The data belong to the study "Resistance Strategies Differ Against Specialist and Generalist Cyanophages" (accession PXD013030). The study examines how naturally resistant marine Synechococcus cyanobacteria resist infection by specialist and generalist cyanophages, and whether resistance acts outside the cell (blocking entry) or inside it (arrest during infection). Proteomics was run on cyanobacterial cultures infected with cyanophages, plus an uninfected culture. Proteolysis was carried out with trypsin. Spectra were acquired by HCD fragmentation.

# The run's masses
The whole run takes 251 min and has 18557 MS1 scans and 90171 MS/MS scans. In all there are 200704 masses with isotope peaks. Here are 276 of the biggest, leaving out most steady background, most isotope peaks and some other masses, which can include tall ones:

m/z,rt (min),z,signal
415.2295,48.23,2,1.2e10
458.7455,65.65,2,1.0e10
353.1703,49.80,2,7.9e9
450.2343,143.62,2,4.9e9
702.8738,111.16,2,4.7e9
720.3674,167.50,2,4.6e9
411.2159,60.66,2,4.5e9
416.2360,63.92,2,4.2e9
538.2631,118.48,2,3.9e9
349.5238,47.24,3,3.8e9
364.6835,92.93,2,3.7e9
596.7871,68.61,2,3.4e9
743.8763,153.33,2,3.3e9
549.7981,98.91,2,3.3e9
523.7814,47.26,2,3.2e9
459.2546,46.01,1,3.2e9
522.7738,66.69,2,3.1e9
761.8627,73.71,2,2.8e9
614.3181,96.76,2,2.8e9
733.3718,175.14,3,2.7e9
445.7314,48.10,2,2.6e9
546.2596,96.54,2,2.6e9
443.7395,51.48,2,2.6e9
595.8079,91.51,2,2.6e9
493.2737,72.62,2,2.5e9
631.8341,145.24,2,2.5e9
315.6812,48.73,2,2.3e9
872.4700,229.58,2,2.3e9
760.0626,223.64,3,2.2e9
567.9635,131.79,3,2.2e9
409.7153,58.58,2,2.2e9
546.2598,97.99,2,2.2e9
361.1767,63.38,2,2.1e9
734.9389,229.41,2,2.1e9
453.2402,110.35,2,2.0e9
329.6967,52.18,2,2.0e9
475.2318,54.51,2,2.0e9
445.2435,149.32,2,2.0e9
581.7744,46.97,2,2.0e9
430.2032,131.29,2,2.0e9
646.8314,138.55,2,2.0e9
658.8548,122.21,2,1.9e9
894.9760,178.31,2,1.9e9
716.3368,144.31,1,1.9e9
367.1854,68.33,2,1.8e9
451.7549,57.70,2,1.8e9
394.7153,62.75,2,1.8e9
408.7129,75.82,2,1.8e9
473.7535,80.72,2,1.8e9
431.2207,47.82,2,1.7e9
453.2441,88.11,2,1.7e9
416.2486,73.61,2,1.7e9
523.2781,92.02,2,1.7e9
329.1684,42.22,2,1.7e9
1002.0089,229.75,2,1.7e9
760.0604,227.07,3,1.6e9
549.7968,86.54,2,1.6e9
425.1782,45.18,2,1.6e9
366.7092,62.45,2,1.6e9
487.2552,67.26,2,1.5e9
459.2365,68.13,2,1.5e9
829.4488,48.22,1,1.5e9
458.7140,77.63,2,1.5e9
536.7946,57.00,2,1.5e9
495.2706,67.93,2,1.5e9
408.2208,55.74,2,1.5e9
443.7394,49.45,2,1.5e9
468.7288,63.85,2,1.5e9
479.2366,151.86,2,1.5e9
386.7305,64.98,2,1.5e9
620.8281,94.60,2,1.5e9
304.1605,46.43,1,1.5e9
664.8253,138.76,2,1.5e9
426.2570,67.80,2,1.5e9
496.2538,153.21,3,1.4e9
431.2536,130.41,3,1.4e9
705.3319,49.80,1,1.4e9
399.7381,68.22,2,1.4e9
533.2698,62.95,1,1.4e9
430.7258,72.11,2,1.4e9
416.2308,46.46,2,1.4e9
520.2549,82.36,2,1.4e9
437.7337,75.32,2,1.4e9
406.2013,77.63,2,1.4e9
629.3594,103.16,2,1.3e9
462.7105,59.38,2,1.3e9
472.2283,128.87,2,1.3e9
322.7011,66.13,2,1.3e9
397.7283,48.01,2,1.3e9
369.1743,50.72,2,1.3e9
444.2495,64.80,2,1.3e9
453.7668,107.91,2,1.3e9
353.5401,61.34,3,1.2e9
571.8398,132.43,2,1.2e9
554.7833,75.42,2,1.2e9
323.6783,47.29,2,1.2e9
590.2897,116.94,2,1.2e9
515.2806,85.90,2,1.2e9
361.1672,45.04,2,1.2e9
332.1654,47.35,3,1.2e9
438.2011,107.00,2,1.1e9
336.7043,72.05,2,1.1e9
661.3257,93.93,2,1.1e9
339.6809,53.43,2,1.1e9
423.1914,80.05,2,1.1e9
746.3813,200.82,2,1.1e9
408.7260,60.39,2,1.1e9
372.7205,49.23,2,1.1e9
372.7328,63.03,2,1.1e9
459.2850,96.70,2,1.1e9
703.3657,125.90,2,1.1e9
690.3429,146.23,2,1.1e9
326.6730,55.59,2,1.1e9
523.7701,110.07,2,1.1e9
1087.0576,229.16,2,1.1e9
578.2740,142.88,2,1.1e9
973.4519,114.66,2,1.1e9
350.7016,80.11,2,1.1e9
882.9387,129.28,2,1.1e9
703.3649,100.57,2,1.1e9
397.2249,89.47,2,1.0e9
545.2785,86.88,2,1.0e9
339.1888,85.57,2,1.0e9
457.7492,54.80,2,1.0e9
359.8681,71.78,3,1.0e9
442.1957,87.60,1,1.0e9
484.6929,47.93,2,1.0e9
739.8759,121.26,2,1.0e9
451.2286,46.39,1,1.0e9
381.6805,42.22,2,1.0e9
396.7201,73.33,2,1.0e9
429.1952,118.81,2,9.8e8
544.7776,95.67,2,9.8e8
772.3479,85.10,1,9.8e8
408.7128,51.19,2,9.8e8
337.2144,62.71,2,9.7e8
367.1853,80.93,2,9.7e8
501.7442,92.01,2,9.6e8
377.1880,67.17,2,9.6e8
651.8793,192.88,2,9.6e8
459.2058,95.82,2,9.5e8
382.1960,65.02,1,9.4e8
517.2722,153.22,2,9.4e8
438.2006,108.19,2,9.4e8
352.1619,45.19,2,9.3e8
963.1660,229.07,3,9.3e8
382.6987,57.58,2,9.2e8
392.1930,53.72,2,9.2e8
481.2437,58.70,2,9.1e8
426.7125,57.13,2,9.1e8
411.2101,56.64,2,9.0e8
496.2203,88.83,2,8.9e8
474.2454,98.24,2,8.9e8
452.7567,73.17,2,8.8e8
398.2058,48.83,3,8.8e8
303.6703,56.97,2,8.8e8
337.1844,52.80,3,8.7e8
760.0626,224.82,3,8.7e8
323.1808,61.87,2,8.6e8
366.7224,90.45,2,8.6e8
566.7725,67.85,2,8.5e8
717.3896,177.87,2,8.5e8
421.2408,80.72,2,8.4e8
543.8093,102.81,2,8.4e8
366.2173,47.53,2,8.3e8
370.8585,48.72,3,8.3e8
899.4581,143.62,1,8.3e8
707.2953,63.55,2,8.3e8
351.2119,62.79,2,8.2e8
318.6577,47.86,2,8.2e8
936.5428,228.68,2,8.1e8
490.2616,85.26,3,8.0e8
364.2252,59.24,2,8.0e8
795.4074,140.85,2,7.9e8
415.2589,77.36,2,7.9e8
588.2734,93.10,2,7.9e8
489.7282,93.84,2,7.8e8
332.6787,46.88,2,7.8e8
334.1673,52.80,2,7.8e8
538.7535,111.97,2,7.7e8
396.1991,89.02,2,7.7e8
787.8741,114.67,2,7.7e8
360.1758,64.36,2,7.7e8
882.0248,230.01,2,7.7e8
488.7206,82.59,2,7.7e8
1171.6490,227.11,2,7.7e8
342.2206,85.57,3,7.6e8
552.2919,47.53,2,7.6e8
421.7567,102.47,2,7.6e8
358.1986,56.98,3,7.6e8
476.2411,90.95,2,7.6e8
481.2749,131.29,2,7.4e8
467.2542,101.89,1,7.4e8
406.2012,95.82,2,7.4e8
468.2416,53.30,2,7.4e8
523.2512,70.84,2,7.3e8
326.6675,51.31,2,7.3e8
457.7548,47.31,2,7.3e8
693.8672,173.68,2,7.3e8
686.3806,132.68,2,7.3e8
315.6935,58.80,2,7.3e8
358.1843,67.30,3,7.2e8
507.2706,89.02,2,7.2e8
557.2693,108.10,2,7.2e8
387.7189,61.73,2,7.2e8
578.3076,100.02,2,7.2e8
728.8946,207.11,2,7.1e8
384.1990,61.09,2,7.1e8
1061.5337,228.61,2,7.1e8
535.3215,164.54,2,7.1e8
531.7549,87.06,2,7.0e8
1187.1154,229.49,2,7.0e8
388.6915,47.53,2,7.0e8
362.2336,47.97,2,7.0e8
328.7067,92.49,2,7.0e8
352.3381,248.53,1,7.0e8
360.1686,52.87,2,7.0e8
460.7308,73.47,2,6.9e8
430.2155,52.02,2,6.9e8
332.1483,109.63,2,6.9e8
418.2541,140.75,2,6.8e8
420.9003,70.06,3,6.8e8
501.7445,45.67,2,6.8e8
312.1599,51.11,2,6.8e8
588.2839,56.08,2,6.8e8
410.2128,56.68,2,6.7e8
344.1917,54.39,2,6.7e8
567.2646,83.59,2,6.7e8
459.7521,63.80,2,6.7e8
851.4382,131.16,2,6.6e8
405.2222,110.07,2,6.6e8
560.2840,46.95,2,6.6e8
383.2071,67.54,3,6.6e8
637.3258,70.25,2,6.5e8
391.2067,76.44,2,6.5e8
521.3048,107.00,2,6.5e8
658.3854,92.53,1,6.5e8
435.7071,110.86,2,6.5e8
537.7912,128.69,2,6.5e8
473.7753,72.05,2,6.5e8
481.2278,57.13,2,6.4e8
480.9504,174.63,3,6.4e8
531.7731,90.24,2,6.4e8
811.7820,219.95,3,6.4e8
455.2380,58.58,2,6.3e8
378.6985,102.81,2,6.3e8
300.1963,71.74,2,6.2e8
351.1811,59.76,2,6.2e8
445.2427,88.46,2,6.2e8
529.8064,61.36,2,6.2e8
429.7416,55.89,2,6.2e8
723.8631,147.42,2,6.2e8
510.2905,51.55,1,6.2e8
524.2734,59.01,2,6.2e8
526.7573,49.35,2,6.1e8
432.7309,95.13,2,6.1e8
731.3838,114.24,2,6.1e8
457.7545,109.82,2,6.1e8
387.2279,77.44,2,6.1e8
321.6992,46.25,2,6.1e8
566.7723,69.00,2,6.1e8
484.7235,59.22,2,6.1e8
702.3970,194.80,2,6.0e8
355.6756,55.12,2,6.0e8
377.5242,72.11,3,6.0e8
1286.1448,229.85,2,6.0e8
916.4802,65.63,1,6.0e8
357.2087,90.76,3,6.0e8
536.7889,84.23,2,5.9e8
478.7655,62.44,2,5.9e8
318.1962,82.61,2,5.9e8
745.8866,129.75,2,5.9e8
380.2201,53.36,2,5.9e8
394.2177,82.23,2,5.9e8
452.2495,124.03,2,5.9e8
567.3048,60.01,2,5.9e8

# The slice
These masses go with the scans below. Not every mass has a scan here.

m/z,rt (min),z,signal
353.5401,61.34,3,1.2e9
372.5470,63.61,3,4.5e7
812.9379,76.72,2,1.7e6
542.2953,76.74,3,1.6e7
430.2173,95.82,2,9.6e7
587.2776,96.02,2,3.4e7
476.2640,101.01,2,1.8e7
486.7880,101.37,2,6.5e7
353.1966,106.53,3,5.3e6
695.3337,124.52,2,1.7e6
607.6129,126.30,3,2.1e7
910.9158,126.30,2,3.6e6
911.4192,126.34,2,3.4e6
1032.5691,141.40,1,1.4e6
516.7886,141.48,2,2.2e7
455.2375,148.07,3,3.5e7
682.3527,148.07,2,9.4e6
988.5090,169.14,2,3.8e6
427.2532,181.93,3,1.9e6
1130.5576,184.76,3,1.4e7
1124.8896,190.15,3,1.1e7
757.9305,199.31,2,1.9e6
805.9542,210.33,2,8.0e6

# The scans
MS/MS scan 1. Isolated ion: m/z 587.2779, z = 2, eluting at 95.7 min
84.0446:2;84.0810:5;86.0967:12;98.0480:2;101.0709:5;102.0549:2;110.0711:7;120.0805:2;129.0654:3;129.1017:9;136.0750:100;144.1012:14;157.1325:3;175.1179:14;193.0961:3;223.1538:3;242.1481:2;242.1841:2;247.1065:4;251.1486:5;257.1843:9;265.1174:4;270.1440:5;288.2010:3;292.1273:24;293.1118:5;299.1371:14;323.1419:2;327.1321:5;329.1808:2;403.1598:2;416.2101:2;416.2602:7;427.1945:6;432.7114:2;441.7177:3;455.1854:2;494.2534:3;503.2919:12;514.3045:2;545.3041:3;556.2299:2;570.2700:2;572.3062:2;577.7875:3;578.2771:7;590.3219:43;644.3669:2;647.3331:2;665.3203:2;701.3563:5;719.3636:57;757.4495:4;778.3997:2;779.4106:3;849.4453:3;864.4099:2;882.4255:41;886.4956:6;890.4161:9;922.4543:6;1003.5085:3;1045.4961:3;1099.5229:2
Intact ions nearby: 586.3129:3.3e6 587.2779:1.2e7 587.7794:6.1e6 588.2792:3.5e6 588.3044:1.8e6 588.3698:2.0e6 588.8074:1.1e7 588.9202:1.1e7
Hits:
* AGYYESSGALR, firm
Labelled peaks: 175.1179 = y1, 288.2010 = y2, 416.2602 = y4, 503.2919 = y5, 590.3219 = y6, 719.3636 = y7, 882.4255 = y8, 441.7177 = y8^2+, 1045.4961 = y9, 129.0654 = b2, 292.1273 = b3, 455.1854 = b4, 572.3062 = y6-H2O, 701.3563 = y7-H2O, 864.4099 = y8-H2O, 432.7114 = y8-H2O^2+, 101.0709 = a2, 427.1945 = a4, 578.2771 = prec-H2O^2+, 242.1481 = int. GAL, 265.1174 = int. YE-CO, 293.1118 = int. YE, 299.1371 = int. YY-CO, 327.1321 = int. YY, 329.1808 = int. SGAL, 84.0446 = immonium E-H2O, 86.0967 = immonium L/I, 102.0549 = immonium E, 136.0750 = immonium Y

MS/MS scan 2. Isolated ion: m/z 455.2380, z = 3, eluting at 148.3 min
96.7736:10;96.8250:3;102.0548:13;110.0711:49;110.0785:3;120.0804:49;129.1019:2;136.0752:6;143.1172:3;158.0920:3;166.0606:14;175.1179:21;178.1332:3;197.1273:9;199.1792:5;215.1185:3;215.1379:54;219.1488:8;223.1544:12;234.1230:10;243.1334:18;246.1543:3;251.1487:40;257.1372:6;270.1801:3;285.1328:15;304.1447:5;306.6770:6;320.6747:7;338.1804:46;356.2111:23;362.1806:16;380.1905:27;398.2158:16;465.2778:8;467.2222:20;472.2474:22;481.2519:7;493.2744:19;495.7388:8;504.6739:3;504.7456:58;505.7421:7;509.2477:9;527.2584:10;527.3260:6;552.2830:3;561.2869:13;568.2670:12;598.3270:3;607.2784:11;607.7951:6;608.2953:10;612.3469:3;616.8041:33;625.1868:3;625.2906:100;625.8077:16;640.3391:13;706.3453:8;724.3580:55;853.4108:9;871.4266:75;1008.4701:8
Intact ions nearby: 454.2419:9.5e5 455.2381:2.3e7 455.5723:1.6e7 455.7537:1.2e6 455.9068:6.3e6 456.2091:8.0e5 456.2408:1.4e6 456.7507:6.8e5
Hits:
* LELHFIGSEYR, firm
Labelled peaks: 175.1179 = y1, 338.1804 = y2, 467.2222 = y3, 724.3580 = y6, 871.4266 = y7, 504.7456 = y8^2+, 561.2869 = y9^2+, 625.8077 = y10^2+, 243.1334 = b2, 493.2744 = b4, 640.3391 = b5, 320.6747 = b5^2+, 158.0920 = y1-NH3, 706.3453 = y6-H2O, 853.4108 = y7-H2O, 495.7388 = y8-H2O^2+, 552.2830 = y9-H2O^2+, 616.8041 = y10-H2O^2+, 215.1379 = a2, 465.2778 = a4, 612.3469 = a5, 223.1544 = int. LH-CO, 251.1487 = int. LH, 257.1372 = int. HF-CO, 285.1328 = int. HF, 362.1806 = int. ELH-H2O, 380.1905 = int. ELH, 398.2158 = int. LHF, 527.2584 = int. ELHF, 102.0548 = immonium E, 110.0711 = immonium H, 120.0804 = immonium F, 136.0752 = immonium Y

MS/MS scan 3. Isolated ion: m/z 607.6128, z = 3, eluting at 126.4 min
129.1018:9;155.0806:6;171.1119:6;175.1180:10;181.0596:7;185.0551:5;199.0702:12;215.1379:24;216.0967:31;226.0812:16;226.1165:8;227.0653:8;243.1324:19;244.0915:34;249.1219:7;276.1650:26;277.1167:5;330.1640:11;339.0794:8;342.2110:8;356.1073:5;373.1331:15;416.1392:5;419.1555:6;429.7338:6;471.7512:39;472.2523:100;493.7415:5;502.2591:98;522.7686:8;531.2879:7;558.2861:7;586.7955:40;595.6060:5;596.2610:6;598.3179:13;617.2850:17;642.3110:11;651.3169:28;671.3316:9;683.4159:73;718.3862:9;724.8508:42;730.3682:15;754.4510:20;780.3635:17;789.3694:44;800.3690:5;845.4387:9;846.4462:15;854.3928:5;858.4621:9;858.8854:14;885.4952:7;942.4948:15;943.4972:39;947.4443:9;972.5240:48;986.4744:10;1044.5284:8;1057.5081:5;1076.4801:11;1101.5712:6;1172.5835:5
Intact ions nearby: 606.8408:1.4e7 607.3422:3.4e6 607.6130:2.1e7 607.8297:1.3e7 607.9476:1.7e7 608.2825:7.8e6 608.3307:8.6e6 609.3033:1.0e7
Hits:
* NEEFEGAADKLDPETR, firm
Labelled peaks: 175.1180 = y1, 276.1650 = y2, 502.2591 = y4, 617.2850 = y5, 730.3682 = y6, 858.4621 = y7, 429.7338 = y7^2+, 1044.5284 = y9, 522.7686 = y9^2+, 558.2861 = y10^2+, 1172.5835 = y11, 586.7955 = y11^2+, 651.3169 = y12^2+, 724.8508 = y13^2+, 789.3694 = y14^2+, 244.0915 = b2, 373.1331 = b3, 642.3110 = y12-H2O^2+, 780.3635 = y14-H2O^2+, 226.0812 = b2-H2O, 227.0653 = b2-NH3, 356.1073 = b3-NH3, 216.0967 = a2, 249.1219 = int. EF-CO, 277.1167 = int. EF

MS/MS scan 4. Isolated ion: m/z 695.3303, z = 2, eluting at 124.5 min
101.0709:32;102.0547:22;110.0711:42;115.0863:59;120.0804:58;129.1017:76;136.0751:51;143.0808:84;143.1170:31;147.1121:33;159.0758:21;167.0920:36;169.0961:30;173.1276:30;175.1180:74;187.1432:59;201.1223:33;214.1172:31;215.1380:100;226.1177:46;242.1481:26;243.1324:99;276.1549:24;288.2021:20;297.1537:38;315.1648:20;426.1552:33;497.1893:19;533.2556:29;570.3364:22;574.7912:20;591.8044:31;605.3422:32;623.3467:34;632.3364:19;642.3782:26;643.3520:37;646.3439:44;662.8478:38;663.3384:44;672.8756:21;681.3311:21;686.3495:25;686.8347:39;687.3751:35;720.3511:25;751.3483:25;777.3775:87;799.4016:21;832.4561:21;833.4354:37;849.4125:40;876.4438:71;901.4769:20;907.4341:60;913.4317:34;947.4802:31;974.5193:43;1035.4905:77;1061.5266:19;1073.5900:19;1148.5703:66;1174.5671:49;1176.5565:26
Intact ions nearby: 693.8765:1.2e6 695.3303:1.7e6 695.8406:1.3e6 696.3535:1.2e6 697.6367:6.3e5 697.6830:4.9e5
Hits:
* AAADNAVMLEDAAK, good
Labelled peaks: 147.1121 = y1, 533.2556 = y5, 646.3439 = y6, 777.3775 = y7, 876.4438 = y8, 947.4802 = y9, 1061.5266 = y10, 1176.5565 = y11, 143.0808 = b2, 214.1172 = b3, 129.1017 = y1-H2O, 201.1223 = y2-NH3, 426.1552 = b5-NH3, 115.0863 = a2, 102.0547 = immonium E

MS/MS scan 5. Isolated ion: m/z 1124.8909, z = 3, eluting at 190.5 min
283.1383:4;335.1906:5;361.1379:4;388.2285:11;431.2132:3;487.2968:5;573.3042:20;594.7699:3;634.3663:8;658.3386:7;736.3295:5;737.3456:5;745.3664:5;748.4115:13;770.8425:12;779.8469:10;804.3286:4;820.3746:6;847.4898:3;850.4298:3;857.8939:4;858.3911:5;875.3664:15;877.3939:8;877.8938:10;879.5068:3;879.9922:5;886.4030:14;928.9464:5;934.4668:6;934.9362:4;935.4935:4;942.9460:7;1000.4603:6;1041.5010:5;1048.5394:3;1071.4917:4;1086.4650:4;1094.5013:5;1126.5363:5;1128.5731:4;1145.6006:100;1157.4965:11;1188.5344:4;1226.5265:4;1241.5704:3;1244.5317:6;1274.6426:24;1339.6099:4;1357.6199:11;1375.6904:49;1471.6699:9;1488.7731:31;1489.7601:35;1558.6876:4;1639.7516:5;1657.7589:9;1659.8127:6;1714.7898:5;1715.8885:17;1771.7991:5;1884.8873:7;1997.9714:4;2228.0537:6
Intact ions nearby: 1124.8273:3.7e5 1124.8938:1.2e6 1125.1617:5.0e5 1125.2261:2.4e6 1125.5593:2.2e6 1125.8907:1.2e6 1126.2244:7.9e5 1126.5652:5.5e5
Hits:
* AAEYMTHAPNASINSVGGIITEPN[Deamidated]AVNFVNLR isolated at M+1, speculative
* AAEYMTHAPNASINSVGGIITEPNAVN[Deamidated]FVNLR isolated at M+1, speculative
* AAEYMTHAPNASINSVGGIITEPNAVNFVN[Deamidated]LR isolated at M+1, speculative
* AAEYMTHAPNASINSVGGIITEPNAVNFVNLR isolated at M+2, speculative
Labelled peaks under the best match: 804.3286 = b7, 875.3664 = b8, 1086.4650 = b10, 1157.4965 = b11, 1244.5317 = b12, 1357.6199 = b13, 1471.6699 = b14, 736.3295 = b14^2+, 1558.6876 = b15, 779.8469 = b15^2+, 1657.7589 = b16, 1714.7898 = b17, 857.8939 = b17^2+, 1771.7991 = b18, 886.4030 = b18^2+, 1884.8873 = b19, 942.9460 = b19^2+, 1997.9714 = b20, 2228.0537 = b22, 1226.5265 = b12-H2O, 1339.6099 = b13-H2O, 770.8425 = b15-H2O^2+, 1639.7516 = b16-H2O, 820.3746 = b16-H2O^2+, 877.3939 = b18-H2O^2+, 877.8938 = b18-NH3^2+, 1041.5010 = b21-NH3^2+, 283.1383 = int. APN, 858.3911 = b17^2+ iso1

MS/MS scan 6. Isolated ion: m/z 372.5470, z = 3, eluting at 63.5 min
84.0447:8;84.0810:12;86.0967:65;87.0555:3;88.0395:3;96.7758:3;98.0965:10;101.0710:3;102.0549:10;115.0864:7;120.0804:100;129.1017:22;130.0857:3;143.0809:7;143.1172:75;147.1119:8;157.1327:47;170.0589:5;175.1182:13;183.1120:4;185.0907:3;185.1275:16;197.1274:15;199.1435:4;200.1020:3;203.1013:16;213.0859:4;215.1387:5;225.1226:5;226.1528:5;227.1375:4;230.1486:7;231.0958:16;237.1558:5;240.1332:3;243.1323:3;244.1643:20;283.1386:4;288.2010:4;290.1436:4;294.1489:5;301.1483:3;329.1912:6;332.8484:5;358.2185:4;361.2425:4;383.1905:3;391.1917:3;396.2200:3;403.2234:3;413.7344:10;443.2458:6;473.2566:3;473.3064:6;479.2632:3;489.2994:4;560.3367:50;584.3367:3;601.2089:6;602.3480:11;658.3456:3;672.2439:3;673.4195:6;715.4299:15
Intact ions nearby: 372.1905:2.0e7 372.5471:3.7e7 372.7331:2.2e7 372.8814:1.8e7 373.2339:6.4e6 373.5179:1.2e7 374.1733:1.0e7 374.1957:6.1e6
Hits:
* LTE[Carbamidomethyl]LETKPK, tentative
* [Carbamidomethyl]-LTELETKPK, speculative
* [Carbamidomethyl]-ITELETKPK, speculative
Labelled peaks under the best match: 147.1119 = y1, 244.1643 = y2, 473.3064 = y4, 237.1558 = y4^2+, 602.3480 = y5, 715.4299 = y6, 358.2185 = y6^2+, 215.1387 = b2, 129.1017 = y1-H2O, 130.0857 = y1-NH3, 226.1528 = y2-H2O, 227.1375 = y2-NH3, 584.3367 = y5-H2O, 197.1274 = b2-H2O, 383.1905 = b3-H2O, 84.0447 = immonium E-H2O, 84.0810 = immonium K-NH3, 86.0967 = immonium L/I, 102.0549 = immonium E

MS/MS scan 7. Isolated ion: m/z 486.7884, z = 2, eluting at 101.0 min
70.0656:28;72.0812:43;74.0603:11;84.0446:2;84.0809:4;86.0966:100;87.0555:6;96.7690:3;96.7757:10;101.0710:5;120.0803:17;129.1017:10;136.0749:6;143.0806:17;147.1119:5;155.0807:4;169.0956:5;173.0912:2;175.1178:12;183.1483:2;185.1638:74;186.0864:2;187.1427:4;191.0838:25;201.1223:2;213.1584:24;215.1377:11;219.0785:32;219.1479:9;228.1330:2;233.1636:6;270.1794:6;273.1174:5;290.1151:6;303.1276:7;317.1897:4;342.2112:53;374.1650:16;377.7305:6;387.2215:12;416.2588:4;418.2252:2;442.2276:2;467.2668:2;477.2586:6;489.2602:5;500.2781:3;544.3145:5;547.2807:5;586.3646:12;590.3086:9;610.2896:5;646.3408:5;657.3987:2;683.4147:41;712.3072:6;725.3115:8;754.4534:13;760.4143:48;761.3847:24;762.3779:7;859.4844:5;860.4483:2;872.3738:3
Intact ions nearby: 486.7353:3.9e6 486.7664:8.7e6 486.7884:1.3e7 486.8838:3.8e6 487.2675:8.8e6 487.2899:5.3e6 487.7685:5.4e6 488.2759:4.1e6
Hits: no reliable match

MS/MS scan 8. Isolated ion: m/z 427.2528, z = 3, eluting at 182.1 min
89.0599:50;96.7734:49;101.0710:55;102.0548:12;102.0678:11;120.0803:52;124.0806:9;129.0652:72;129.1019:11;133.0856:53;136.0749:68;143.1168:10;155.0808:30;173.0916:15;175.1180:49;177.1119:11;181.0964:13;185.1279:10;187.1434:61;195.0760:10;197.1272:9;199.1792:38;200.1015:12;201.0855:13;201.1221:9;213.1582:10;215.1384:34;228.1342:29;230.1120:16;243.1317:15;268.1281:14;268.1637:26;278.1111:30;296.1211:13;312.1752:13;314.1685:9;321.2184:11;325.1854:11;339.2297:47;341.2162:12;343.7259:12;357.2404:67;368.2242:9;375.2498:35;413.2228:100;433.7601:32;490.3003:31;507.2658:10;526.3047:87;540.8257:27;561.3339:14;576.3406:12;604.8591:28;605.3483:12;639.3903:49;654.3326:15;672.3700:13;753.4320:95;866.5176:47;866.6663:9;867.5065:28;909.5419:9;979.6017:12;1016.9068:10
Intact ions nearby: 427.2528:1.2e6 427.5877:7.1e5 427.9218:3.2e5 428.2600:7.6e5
Hits:
* AGATLLNLITHR, firm
Labelled peaks: 175.1180 = y1, 312.1752 = y2, 413.2228 = y3, 526.3047 = y4, 639.3903 = y5, 753.4320 = y6, 866.5176 = y7, 433.7601 = y7^2+, 979.6017 = y8, 490.3003 = y8^2+, 540.8257 = y9^2+, 576.3406 = y10^2+, 604.8591 = y11^2+, 129.0652 = b2, 200.1015 = b3, 101.0710 = a2, 155.0808 = int. AT-H2O, 173.0916 = int. AT, 187.1434 = int. TL-CO, 197.1272 = int. TL-H2O, 215.1384 = int. TL, 228.1342 = int. LN, 230.1120 = int. GAT, 341.2162 = int. LLN

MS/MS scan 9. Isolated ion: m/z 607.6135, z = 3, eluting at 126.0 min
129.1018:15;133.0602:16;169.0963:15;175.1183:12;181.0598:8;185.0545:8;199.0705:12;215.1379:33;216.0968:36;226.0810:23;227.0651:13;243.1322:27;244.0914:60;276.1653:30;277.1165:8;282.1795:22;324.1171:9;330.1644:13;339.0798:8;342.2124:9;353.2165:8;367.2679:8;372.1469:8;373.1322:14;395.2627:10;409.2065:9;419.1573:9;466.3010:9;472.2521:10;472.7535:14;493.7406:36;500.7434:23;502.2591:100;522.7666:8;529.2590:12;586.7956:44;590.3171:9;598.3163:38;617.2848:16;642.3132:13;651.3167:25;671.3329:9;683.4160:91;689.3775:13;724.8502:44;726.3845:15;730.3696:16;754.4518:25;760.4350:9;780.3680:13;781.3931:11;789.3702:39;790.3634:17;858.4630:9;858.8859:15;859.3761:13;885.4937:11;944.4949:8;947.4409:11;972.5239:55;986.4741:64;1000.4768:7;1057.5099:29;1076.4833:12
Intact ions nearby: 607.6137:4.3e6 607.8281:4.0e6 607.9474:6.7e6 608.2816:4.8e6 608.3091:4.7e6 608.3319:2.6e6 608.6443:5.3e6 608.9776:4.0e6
Same precursor as scan 3 and at about the same time. The peaks in common include scan 3's y5, y6, y7, y9^2+, y11^2+, y12^2+, y13^2+ and y14^2+.
Hits:
* NEEFEGAADKLDPETR, firm
Labelled peaks: 175.1183 = y1, 276.1653 = y2, 502.2591 = y4, 617.2848 = y5, 730.3696 = y6, 858.4630 = y7, 522.7666 = y9^2+, 586.7956 = y11^2+, 651.3167 = y12^2+, 724.8502 = y13^2+, 789.3702 = y14^2+, 244.0914 = b2, 373.1322 = b3, 642.3132 = y12-H2O^2+, 780.3680 = y14-H2O^2+, 226.0810 = b2-H2O, 227.0651 = b2-NH3, 216.0968 = a2

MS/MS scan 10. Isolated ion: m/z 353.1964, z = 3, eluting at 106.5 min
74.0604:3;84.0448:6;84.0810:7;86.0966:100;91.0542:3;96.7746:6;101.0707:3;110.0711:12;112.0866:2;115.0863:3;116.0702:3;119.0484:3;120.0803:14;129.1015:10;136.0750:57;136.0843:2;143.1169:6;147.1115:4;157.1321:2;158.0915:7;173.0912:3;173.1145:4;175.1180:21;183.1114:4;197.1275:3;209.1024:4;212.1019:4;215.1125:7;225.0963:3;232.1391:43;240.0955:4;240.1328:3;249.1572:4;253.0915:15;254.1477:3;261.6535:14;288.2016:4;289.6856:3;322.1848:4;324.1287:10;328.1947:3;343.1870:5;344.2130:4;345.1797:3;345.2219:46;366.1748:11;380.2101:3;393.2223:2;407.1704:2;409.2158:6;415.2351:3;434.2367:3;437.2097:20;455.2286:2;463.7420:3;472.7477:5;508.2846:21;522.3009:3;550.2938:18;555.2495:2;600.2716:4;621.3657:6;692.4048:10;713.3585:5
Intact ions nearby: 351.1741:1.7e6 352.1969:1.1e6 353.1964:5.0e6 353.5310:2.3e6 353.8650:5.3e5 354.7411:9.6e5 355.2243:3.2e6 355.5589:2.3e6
Hits:
* LDHALYLGR, firm
Labelled peaks: 175.1180 = y1, 232.1391 = y2, 345.2219 = y3, 173.1145 = y3^2+, 508.2846 = y4, 621.3657 = y5, 692.4048 = y6, 415.2351 = y7^2+, 472.7477 = y8^2+, 366.1748 = b3, 437.2097 = b4, 550.2938 = b5, 713.3585 = b6, 158.0915 = y1-NH3, 215.1125 = y2-NH3, 328.1947 = y3-NH3, 463.7420 = y8-H2O^2+, 409.2158 = a4, 522.3009 = a5, 209.1024 = int. HA, 225.0963 = int. DH-CO, 253.0915 = int. DH, 322.1848 = int. HAL, 324.1287 = int. DHA, 86.0966 = immonium L/I, 110.0711 = immonium H, 112.0866 = immonium R-NH3, 136.0750 = immonium Y

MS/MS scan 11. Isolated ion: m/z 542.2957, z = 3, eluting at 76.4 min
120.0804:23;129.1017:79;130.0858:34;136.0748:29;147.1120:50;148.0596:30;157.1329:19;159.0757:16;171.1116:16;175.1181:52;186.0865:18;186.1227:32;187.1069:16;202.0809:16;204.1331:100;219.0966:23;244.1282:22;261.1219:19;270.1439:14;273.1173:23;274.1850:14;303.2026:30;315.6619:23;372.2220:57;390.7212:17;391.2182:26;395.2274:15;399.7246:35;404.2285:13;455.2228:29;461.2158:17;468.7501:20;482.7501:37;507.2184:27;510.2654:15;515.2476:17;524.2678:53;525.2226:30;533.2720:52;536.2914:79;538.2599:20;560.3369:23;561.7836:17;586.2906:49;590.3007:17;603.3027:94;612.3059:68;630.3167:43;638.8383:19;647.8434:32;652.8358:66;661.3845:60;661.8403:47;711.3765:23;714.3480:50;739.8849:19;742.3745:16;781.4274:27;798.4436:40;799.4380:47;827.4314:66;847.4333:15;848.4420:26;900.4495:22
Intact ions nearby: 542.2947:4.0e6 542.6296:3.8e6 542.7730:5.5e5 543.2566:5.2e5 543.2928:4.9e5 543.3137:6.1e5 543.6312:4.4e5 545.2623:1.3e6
Hits:
* RLSGGDQLHTGTVVGK, firm
Labelled peaks: 147.1120 = y1, 204.1331 = y2, 303.2026 = y3, 560.3369 = y6, 661.3845 = y7, 798.4436 = y8, 399.7246 = y8^2+, 586.2906 = b6, 714.3480 = b7, 827.4314 = b8, 482.7501 = b9^2+, 533.2720 = b10^2+, 561.7836 = b11^2+, 612.3059 = b12^2+, 661.8403 = b13^2+, 711.3765 = b14^2+, 739.8849 = b15^2+, 129.1017 = y1-H2O, 130.0858 = y1-NH3, 186.1227 = y2-H2O, 187.1069 = y2-NH3, 390.7212 = y8-H2O^2+, 524.2678 = b10-H2O^2+, 603.3027 = b12-H2O^2+, 652.8358 = b13-H2O^2+, 799.4380 = a8, 536.2914 = prec-H2O^3+, 159.0757 = int. TG, 202.0809 = int. SGG

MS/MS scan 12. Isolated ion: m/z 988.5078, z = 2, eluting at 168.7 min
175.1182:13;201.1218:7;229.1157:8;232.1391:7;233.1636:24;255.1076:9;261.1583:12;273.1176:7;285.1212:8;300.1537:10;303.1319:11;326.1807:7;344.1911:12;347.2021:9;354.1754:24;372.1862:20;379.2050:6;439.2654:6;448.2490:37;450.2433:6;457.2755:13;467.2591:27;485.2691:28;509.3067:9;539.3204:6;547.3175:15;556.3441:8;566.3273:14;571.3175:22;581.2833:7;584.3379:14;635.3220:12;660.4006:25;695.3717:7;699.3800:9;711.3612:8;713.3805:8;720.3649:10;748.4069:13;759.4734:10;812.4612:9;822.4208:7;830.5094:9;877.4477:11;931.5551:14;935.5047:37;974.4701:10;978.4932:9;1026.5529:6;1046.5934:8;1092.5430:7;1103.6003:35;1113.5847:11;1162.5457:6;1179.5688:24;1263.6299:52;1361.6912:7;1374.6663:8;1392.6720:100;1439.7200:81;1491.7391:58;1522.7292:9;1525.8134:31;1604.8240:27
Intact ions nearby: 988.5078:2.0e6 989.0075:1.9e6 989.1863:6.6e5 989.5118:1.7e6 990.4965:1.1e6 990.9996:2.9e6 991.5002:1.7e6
Hits:
* AGGSVLVEC[Carbamidomethyl]GDTAVLVTATR, firm
Labelled peaks: 175.1182 = y1, 347.2021 = y3, 448.2490 = y4, 547.3175 = y5, 660.4006 = y6, 759.4734 = y7, 830.5094 = y8, 931.5551 = y9, 1103.6003 = y11, 1263.6299 = y12, 1392.6720 = y13, 1491.7391 = y14, 1604.8240 = y15, 273.1176 = b4, 372.1862 = b5, 485.2691 = b6, 584.3379 = b7, 713.3805 = b8, 1374.6663 = y13-H2O, 255.1076 = b4-H2O, 354.1754 = b5-H2O, 467.2591 = b6-H2O, 566.3273 = b7-H2O, 695.3717 = b8-H2O, 344.1911 = a5, 457.2755 = a6, 556.3441 = a7, 201.1218 = int. VT, 229.1157 = int. VE

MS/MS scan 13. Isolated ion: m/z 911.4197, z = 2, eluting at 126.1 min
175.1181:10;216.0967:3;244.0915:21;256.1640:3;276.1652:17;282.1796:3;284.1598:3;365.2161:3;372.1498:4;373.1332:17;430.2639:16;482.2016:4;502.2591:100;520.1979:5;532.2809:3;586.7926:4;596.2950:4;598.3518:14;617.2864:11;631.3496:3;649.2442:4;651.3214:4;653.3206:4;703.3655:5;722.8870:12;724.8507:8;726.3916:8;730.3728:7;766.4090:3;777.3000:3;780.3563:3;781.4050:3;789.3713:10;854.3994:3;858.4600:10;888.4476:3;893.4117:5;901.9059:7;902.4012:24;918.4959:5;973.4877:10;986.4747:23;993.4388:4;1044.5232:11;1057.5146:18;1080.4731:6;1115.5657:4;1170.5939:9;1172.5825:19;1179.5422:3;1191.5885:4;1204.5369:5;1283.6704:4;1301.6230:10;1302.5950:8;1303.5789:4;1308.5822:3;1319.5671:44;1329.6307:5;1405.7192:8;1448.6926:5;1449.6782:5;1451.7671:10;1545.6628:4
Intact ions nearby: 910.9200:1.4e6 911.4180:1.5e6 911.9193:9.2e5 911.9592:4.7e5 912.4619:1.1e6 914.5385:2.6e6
Hits:
* NEEFEGAADKLDPETR isolated at M+1, firm
Labelled peaks: 175.1181 = y1, 276.1652 = y2, 502.2591 = y4, 617.2864 = y5, 730.3728 = y6, 858.4600 = y7, 973.4877 = y8, 1044.5232 = y9, 1115.5657 = y10, 1172.5825 = y11, 586.7926 = y11^2+, 1301.6230 = y12, 651.3214 = y12^2+, 1448.6926 = y13, 724.8507 = y13^2+, 789.3713 = y14^2+, 244.0915 = b2, 373.1332 = b3, 520.1979 = b4, 649.2442 = b5, 777.3000 = b7, 1204.5369 = b11, 1319.5671 = b12, 1545.6628 = b14, 216.0967 = a2, 901.9059 = prec-H2O^2+, 902.4012 = prec-NH3^2+

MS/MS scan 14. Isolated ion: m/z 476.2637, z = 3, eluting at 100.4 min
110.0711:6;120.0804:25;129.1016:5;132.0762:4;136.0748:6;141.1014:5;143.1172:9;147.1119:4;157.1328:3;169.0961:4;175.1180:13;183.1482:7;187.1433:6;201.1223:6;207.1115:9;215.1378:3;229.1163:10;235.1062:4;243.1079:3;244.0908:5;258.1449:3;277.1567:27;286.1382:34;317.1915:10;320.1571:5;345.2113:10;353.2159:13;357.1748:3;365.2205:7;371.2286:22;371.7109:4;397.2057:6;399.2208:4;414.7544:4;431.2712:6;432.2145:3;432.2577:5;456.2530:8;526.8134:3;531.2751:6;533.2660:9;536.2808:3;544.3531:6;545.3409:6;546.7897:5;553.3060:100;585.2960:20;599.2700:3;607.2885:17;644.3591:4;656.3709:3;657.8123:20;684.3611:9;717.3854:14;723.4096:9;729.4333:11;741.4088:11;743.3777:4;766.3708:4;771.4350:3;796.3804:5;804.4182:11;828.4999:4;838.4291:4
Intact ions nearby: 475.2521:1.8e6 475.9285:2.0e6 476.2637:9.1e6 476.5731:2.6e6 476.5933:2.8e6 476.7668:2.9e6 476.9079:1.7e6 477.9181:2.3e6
Hits:
* NQDQLVGQIAK[Carbamidomethyl]R, tentative
Labelled peaks: 175.1180 = y1, 431.2712 = y3, 544.3531 = y4, 729.4333 = y6, 365.2205 = y6^2+, 828.4999 = y7, 414.7544 = y7^2+, 243.1079 = b2, 599.2700 = b5, 526.8134 = y9-NH3^2+

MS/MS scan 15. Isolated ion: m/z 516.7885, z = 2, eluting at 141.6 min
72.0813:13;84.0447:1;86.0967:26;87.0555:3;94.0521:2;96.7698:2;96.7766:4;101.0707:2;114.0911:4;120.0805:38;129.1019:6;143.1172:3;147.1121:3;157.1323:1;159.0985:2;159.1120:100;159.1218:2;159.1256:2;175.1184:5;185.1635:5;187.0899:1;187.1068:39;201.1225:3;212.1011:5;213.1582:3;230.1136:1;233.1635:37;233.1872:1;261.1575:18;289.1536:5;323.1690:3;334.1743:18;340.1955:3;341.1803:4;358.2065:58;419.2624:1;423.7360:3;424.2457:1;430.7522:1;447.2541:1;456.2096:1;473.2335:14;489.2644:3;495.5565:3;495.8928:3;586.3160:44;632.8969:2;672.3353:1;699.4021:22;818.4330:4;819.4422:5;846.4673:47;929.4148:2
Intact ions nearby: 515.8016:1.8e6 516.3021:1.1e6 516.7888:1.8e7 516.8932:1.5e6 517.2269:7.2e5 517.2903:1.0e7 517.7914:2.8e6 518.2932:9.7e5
Hits:
* SVFIIDPNK, firm
Labelled peaks: 147.1121 = y1, 261.1575 = y2, 358.2065 = y3, 473.2335 = y4, 586.3160 = y5, 699.4021 = y6, 846.4673 = y7, 423.7360 = y7^2+, 187.1068 = b2, 334.1743 = b3, 447.2541 = b4, 129.1019 = y1-H2O, 340.1955 = y3-H2O, 341.1803 = y3-NH3, 456.2096 = y4-NH3, 159.1120 = a2, 419.2624 = a4, 212.1011 = int. PN, 489.2644 = int. FIID, 72.0813 = immonium V, 86.0967 = immonium L/I, 87.0555 = immonium N, 120.0805 = immonium F

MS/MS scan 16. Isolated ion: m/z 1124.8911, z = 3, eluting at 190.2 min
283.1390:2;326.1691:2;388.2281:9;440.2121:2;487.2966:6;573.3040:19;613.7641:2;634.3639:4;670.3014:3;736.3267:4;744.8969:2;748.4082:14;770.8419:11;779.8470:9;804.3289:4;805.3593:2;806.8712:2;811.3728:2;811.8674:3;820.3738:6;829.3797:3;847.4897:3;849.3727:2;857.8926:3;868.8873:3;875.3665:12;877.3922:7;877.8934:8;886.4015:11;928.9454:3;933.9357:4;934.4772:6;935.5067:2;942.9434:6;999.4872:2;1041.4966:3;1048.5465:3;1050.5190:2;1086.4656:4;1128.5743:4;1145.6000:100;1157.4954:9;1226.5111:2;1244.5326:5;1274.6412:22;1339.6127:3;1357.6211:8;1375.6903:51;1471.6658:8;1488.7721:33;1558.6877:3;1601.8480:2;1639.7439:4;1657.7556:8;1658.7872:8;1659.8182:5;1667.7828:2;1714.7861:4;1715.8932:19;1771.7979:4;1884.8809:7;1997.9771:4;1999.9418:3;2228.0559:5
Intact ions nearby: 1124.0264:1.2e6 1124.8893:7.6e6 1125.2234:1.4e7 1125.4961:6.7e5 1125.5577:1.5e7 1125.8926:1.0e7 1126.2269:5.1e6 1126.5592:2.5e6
Hits:
* AAEYMTHAPNASINSVGGIITEPN[Deamidated]AVNFVNLR isolated at M+1, speculative
* AAEYMTHAPNASINSVGGIITEPNAVN[Deamidated]FVNLR isolated at M+1, speculative
* AAEYMTHAPNASINSVGGIITEPNAVNFVN[Deamidated]LR isolated at M+1, speculative
* AAEYMTHAPNASINSVGGIITEPNAVNFVNLR isolated at M+2, speculative
Labelled peaks under the best match: 804.3289 = b7, 875.3665 = b8, 1086.4656 = b10, 1157.4954 = b11, 1244.5326 = b12, 1357.6211 = b13, 1471.6658 = b14, 736.3267 = b14^2+, 1558.6877 = b15, 779.8470 = b15^2+, 1657.7556 = b16, 829.3797 = b16^2+, 1714.7861 = b17, 857.8926 = b17^2+, 1771.7979 = b18, 886.4015 = b18^2+, 1884.8809 = b19, 942.9434 = b19^2+, 1997.9771 = b20, 999.4872 = b20^2+, 2228.0559 = b22, 1226.5111 = b12-H2O, 613.7641 = b12-H2O^2+, 1339.6127 = b13-H2O, 670.3014 = b13-H2O^2+, 770.8419 = b15-H2O^2+, 1639.7439 = b16-H2O, 820.3738 = b16-H2O^2+, 849.3727 = b17-NH3^2+, 877.3922 = b18-H2O^2+, 877.8934 = b18-NH3^2+, 933.9357 = b19-H2O^2+, 1041.4966 = b21-NH3^2+, 283.1390 = int. APN

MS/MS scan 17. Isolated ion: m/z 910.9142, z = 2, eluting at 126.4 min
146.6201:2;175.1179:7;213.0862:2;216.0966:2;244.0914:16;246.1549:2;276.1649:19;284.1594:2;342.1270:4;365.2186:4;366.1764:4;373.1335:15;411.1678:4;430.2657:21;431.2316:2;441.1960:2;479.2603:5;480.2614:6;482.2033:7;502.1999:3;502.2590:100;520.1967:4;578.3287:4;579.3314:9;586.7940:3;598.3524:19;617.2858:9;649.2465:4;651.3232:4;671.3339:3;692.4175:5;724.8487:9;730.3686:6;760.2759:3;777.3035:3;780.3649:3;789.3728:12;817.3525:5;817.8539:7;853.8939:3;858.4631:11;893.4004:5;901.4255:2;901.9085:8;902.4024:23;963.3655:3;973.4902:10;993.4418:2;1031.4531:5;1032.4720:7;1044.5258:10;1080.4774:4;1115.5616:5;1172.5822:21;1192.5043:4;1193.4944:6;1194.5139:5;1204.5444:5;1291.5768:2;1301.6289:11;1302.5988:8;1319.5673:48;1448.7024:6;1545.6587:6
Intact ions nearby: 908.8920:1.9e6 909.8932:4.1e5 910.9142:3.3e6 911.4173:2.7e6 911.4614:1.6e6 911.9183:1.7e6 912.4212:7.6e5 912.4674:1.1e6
The same neutral mass as scan 3, at another charge and at about the same time. Shared peaks include that scan's y6, y7, y9, y11, y11^2+, y12^2+, y13^2+ and y14^2+.
Hits:
* NEEFEGAADKLDPETR, firm
Labelled peaks: 175.1179 = y1, 276.1649 = y2, 502.2590 = y4, 617.2858 = y5, 730.3686 = y6, 858.4631 = y7, 973.4902 = y8, 1044.5258 = y9, 1115.5616 = y10, 1172.5822 = y11, 586.7940 = y11^2+, 1301.6289 = y12, 651.3232 = y12^2+, 1448.7024 = y13, 724.8487 = y13^2+, 789.3728 = y14^2+, 853.8939 = y15^2+, 244.0914 = b2, 373.1335 = b3, 520.1967 = b4, 649.2465 = b5, 777.3035 = b7, 963.3655 = b9, 1204.5444 = b11, 1319.5673 = b12, 1545.6587 = b14, 780.3649 = y14-H2O^2+, 760.2759 = b7-NH3, 216.0966 = a2, 1291.5768 = a12, 901.9085 = prec-H2O^2+, 902.4024 = prec-NH3^2+, 213.0862 = int. DP, 342.1270 = int. DPE

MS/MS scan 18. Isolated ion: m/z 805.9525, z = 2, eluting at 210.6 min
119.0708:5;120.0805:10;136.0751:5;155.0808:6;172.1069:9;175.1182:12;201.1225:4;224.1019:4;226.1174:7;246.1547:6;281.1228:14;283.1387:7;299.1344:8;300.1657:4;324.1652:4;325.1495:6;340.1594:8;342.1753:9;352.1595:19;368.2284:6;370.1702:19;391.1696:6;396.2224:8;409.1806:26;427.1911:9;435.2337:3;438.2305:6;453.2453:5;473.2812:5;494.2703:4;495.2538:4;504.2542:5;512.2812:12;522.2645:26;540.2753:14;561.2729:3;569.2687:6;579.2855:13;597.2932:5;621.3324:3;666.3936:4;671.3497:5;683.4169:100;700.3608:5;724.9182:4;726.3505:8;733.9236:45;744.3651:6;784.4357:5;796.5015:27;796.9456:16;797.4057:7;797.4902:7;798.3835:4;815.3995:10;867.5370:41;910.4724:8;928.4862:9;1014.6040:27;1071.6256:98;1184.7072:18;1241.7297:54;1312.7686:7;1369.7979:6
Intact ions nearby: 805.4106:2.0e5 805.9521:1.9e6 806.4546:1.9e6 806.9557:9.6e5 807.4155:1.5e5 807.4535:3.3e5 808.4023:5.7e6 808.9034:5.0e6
Hits:
* SGPGAGLGFAIPINLAR, firm
Labelled peaks: 175.1182 = y1, 246.1547 = y2, 473.2812 = y4, 683.4169 = y6, 796.5015 = y7, 867.5370 = y8, 1014.6040 = y9, 1071.6256 = y10, 1184.7072 = y11, 1241.7297 = y12, 1312.7686 = y13, 1369.7979 = y14, 733.9236 = y15^2+, 299.1344 = b4, 370.1702 = b5, 427.1911 = b6, 540.2753 = b7, 597.2932 = b8, 744.3651 = b9, 815.3995 = b10, 928.4862 = b11, 666.3936 = y6-NH3, 224.1019 = b3-H2O, 281.1228 = b4-H2O, 352.1595 = b5-H2O, 409.1806 = b6-H2O, 522.2645 = b7-H2O, 579.2855 = b8-H2O, 726.3505 = b9-H2O, 910.4724 = b11-H2O, 342.1753 = a5, 512.2812 = a7, 796.9456 = prec-H2O^2+, 155.0808 = int. GP, 226.1174 = int. PGA, 283.1387 = int. GPGA, 396.2224 = int. PGAGL, 453.2453 = int. PGAGLG, 120.0805 = immonium F

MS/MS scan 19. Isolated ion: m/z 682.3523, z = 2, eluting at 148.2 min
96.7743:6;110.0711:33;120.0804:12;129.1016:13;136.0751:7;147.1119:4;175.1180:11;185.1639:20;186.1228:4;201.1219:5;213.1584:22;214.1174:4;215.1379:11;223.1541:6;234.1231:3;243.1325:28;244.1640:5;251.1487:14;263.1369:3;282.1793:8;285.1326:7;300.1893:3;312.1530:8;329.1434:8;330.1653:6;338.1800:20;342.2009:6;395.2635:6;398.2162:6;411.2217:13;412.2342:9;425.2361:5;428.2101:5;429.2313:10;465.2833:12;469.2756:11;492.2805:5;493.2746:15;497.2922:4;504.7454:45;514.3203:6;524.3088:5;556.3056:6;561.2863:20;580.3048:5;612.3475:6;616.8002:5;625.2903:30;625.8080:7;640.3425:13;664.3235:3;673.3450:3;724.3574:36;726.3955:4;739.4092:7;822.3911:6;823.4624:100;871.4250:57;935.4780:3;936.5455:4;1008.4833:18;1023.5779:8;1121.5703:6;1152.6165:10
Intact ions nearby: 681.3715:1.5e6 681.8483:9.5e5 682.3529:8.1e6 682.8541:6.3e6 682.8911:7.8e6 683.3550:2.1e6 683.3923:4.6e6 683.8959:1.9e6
The same neutral mass as scan 2, in a different charge state and at about the same time. The peaks in common include scan 2's b5, y1, y2, y6, y7, y8^2+, y9^2+ and y10^2+.
Hits:
* LELHFIGSEYR, firm
Labelled peaks: 175.1180 = y1, 338.1800 = y2, 724.3574 = y6, 871.4250 = y7, 1008.4833 = y8, 504.7454 = y8^2+, 1121.5703 = y9, 561.2863 = y9^2+, 625.8080 = y10^2+, 243.1325 = b2, 493.2746 = b4, 640.3425 = b5, 616.8002 = y10-H2O^2+, 215.1379 = a2, 612.3475 = a5, 673.3450 = prec-H2O^2+, 223.1541 = int. LH-CO, 251.1487 = int. LH, 285.1326 = int. HF, 398.2162 = int. LHF, 110.0711 = immonium H, 120.0804 = immonium F, 136.0751 = immonium Y

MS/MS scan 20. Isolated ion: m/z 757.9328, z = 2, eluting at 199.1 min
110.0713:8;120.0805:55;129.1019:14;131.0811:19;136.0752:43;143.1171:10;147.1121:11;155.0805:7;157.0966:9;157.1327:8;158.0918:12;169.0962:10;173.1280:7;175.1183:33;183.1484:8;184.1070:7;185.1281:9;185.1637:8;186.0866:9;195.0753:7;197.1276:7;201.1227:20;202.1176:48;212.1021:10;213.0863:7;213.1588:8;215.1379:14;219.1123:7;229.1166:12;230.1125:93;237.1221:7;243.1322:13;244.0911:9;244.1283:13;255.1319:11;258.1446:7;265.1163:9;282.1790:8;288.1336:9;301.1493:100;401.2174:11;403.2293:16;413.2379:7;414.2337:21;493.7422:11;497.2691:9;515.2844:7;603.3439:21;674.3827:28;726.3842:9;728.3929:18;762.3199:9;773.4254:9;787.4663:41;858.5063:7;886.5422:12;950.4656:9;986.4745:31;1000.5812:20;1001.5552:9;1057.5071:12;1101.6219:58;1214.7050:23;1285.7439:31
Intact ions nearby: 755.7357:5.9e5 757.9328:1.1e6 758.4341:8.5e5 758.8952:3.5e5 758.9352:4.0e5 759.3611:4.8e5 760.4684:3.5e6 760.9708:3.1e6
Hits: no peptide assigned

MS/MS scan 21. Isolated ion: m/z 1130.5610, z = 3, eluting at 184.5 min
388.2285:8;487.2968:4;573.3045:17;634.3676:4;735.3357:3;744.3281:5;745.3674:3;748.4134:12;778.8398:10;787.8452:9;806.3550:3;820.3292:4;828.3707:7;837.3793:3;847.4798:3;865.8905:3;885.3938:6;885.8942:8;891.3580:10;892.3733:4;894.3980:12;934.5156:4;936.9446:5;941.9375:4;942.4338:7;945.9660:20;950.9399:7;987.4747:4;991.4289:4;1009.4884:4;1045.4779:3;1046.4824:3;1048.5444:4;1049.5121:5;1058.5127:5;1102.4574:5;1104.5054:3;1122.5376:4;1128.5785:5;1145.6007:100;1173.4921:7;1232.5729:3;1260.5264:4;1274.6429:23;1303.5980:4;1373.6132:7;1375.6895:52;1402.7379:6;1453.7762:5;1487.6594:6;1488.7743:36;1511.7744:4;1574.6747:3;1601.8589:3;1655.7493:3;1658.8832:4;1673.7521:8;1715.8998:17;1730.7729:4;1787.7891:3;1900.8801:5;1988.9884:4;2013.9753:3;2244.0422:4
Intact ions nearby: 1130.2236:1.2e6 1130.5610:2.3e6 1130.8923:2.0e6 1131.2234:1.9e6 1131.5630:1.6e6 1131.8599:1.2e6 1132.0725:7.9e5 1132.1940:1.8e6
Hits:
* AAEYM[Oxidation]THAPNASINSVGGIITEPNAVNFVNLR isolated at M+3, speculative
* AAEYM[Oxidation]THAPNASINSVGGIITEPNAVN[Deamidated]FVNLR isolated at M+2, speculative
* AAEYM[Oxidation]THAPNASINSVGGIITEPNAVNFVN[Deamidated]LR isolated at M+2, speculative
* AAEYM[Oxidation]THAPNASINSVGGIITEPN[Deamidated]AVNFVNLR isolated at M+2, speculative
Labelled peaks under the best match: 820.3292 = b7, 891.3580 = b8, 1102.4574 = b10, 1173.4921 = b11, 1260.5264 = b12, 1373.6132 = b13, 1487.6594 = b14, 744.3281 = b14^2+, 1574.6747 = b15, 787.8452 = b15^2+, 1673.7521 = b16, 837.3793 = b16^2+, 1730.7729 = b17, 865.8905 = b17^2+, 1787.7891 = b18, 894.3980 = b18^2+, 1900.8801 = b19, 950.9399 = b19^2+, 2013.9753 = b20, 2244.0422 = b22, 1122.5376 = b22^2+, 735.3357 = b14-H2O^2+, 778.8398 = b15-H2O^2+, 1655.7493 = b16-H2O, 828.3707 = b16-H2O^2+, 885.3938 = b18-H2O^2+, 885.8942 = b18-NH3^2+, 941.9375 = b19-H2O^2+, 942.4338 = b19-NH3^2+, 1049.5121 = b21-NH3^2+

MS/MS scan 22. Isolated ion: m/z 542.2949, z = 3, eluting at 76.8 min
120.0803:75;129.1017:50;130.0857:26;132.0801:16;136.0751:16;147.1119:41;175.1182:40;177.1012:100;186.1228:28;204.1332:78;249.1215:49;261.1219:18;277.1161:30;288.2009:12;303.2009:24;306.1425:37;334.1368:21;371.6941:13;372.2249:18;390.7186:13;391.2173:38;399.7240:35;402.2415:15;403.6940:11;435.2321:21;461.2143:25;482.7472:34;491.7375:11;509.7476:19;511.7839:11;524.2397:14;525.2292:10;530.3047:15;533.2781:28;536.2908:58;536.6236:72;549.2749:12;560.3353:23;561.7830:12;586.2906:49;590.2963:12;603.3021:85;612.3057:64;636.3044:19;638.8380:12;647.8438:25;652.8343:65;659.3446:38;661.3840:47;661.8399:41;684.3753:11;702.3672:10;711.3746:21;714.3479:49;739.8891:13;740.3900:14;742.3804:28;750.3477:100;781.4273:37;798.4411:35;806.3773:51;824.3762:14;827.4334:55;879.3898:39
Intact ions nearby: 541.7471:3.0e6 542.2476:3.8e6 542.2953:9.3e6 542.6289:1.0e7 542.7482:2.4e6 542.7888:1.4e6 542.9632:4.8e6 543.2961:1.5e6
The same precursor as scan 11 and at about the same time. The peaks in common include scan 11's b15^2+, y1, y2, y3, y6, y7, y8 and y8^2+.
Hits:
* RLSGGDQLHTGTVVGK, firm
Labelled peaks: 147.1119 = y1, 204.1332 = y2, 303.2009 = y3, 560.3353 = y6, 661.3840 = y7, 798.4411 = y8, 399.7240 = y8^2+, 586.2906 = b6, 714.3479 = b7, 827.4334 = b8, 482.7472 = b9^2+, 561.7830 = b11^2+, 612.3057 = b12^2+, 661.8399 = b13^2+, 711.3746 = b14^2+, 739.8891 = b15^2+, 129.1017 = y1-H2O, 130.0857 = y1-NH3, 186.1228 = y2-H2O, 390.7186 = y8-H2O^2+, 511.7839 = y10-NH3^2+, 603.3021 = b12-H2O^2+, 652.8343 = b13-H2O^2+, 702.3672 = b14-H2O^2+, 536.2908 = prec-H2O^3+, 536.6236 = prec-NH3^3+, 740.3900 = b15^2+ iso1

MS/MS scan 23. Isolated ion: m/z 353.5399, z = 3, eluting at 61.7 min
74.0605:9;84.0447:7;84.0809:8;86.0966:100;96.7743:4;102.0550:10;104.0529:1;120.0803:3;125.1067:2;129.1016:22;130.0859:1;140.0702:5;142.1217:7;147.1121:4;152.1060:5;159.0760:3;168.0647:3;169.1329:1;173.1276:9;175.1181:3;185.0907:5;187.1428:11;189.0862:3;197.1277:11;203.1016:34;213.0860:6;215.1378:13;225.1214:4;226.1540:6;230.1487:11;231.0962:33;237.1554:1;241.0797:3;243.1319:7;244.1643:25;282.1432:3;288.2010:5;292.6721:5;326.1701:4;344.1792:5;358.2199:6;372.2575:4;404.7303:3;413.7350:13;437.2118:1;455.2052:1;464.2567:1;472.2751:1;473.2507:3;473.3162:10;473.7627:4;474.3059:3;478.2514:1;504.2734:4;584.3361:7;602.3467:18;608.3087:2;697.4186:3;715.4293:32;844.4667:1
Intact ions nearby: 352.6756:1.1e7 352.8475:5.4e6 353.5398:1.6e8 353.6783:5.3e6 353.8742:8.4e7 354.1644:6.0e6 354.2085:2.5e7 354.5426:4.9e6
Hits:
* LTELETKPK, tentative
* ITELETKPK, tentative
Labelled peaks under the best match: 147.1121 = y1, 74.0605 = y1^2+, 244.1643 = y2, 372.2575 = y3, 237.1554 = y4^2+, 602.3467 = y5, 715.4293 = y6, 358.2199 = y6^2+, 844.4667 = y7, 215.1378 = b2, 344.1792 = b3, 129.1016 = y1-H2O, 130.0859 = y1-NH3, 226.1540 = y2-H2O, 584.3361 = y5-H2O, 292.6721 = y5-H2O^2+, 697.4186 = y6-H2O, 413.7350 = y7-H2O^2+, 464.2567 = y8-H2O^2+, 197.1277 = b2-H2O, 326.1701 = b3-H2O, 187.1428 = a2, 203.1016 = int. TE-CO, 213.0860 = int. TE-H2O, 225.1214 = int. EL-H2O, 230.1487 = int. TK, 231.0962 = int. TE, 243.1319 = int. EL, 472.2751 = int. LETK, 84.0447 = immonium E-H2O, 84.0809 = immonium K-NH3, 86.0966 = immonium L/I, 102.0550 = immonium E

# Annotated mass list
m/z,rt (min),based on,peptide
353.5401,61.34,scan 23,LTELETKPK (I or L uncertain)
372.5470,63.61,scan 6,LTE[Carbamidomethyl]LETKPK (only a guess)
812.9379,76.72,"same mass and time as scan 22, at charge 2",RLSGGDQLHTGTVVGK
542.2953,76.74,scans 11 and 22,RLSGGDQLHTGTVVGK
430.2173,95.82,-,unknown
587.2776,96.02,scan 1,AGYYESSGALR
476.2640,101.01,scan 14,NQDQLVGQIAK[Carbamidomethyl]R (only a guess)
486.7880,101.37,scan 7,unknown
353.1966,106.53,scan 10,LDHALYLGR
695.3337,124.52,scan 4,AAADNAVMLEDAAK
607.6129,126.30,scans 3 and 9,NEEFEGAADKLDPETR
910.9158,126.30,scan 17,NEEFEGAADKLDPETR
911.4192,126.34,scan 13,NEEFEGAADKLDPETR isolated at M+1
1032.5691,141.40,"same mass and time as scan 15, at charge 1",SVFIIDPNK
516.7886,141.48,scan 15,SVFIIDPNK
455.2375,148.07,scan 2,LELHFIGSEYR
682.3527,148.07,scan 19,LELHFIGSEYR
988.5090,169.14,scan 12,AGGSVLVEC[Carbamidomethyl]GDTAVLVTATR
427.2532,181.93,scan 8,AGATLLNLITHR
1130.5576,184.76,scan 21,AAEYM[Oxidation]THAPNASINSVGGIITEPNAVNFVNLR isolated at M+3 (uncertain)
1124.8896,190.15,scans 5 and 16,AAEYMTHAPNASINSVGGIITEPN[Deamidated]AVNFVNLR isolated at M+1 (uncertain)
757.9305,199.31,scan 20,unknown
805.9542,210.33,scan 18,SGPGAGLGFAIPINLAR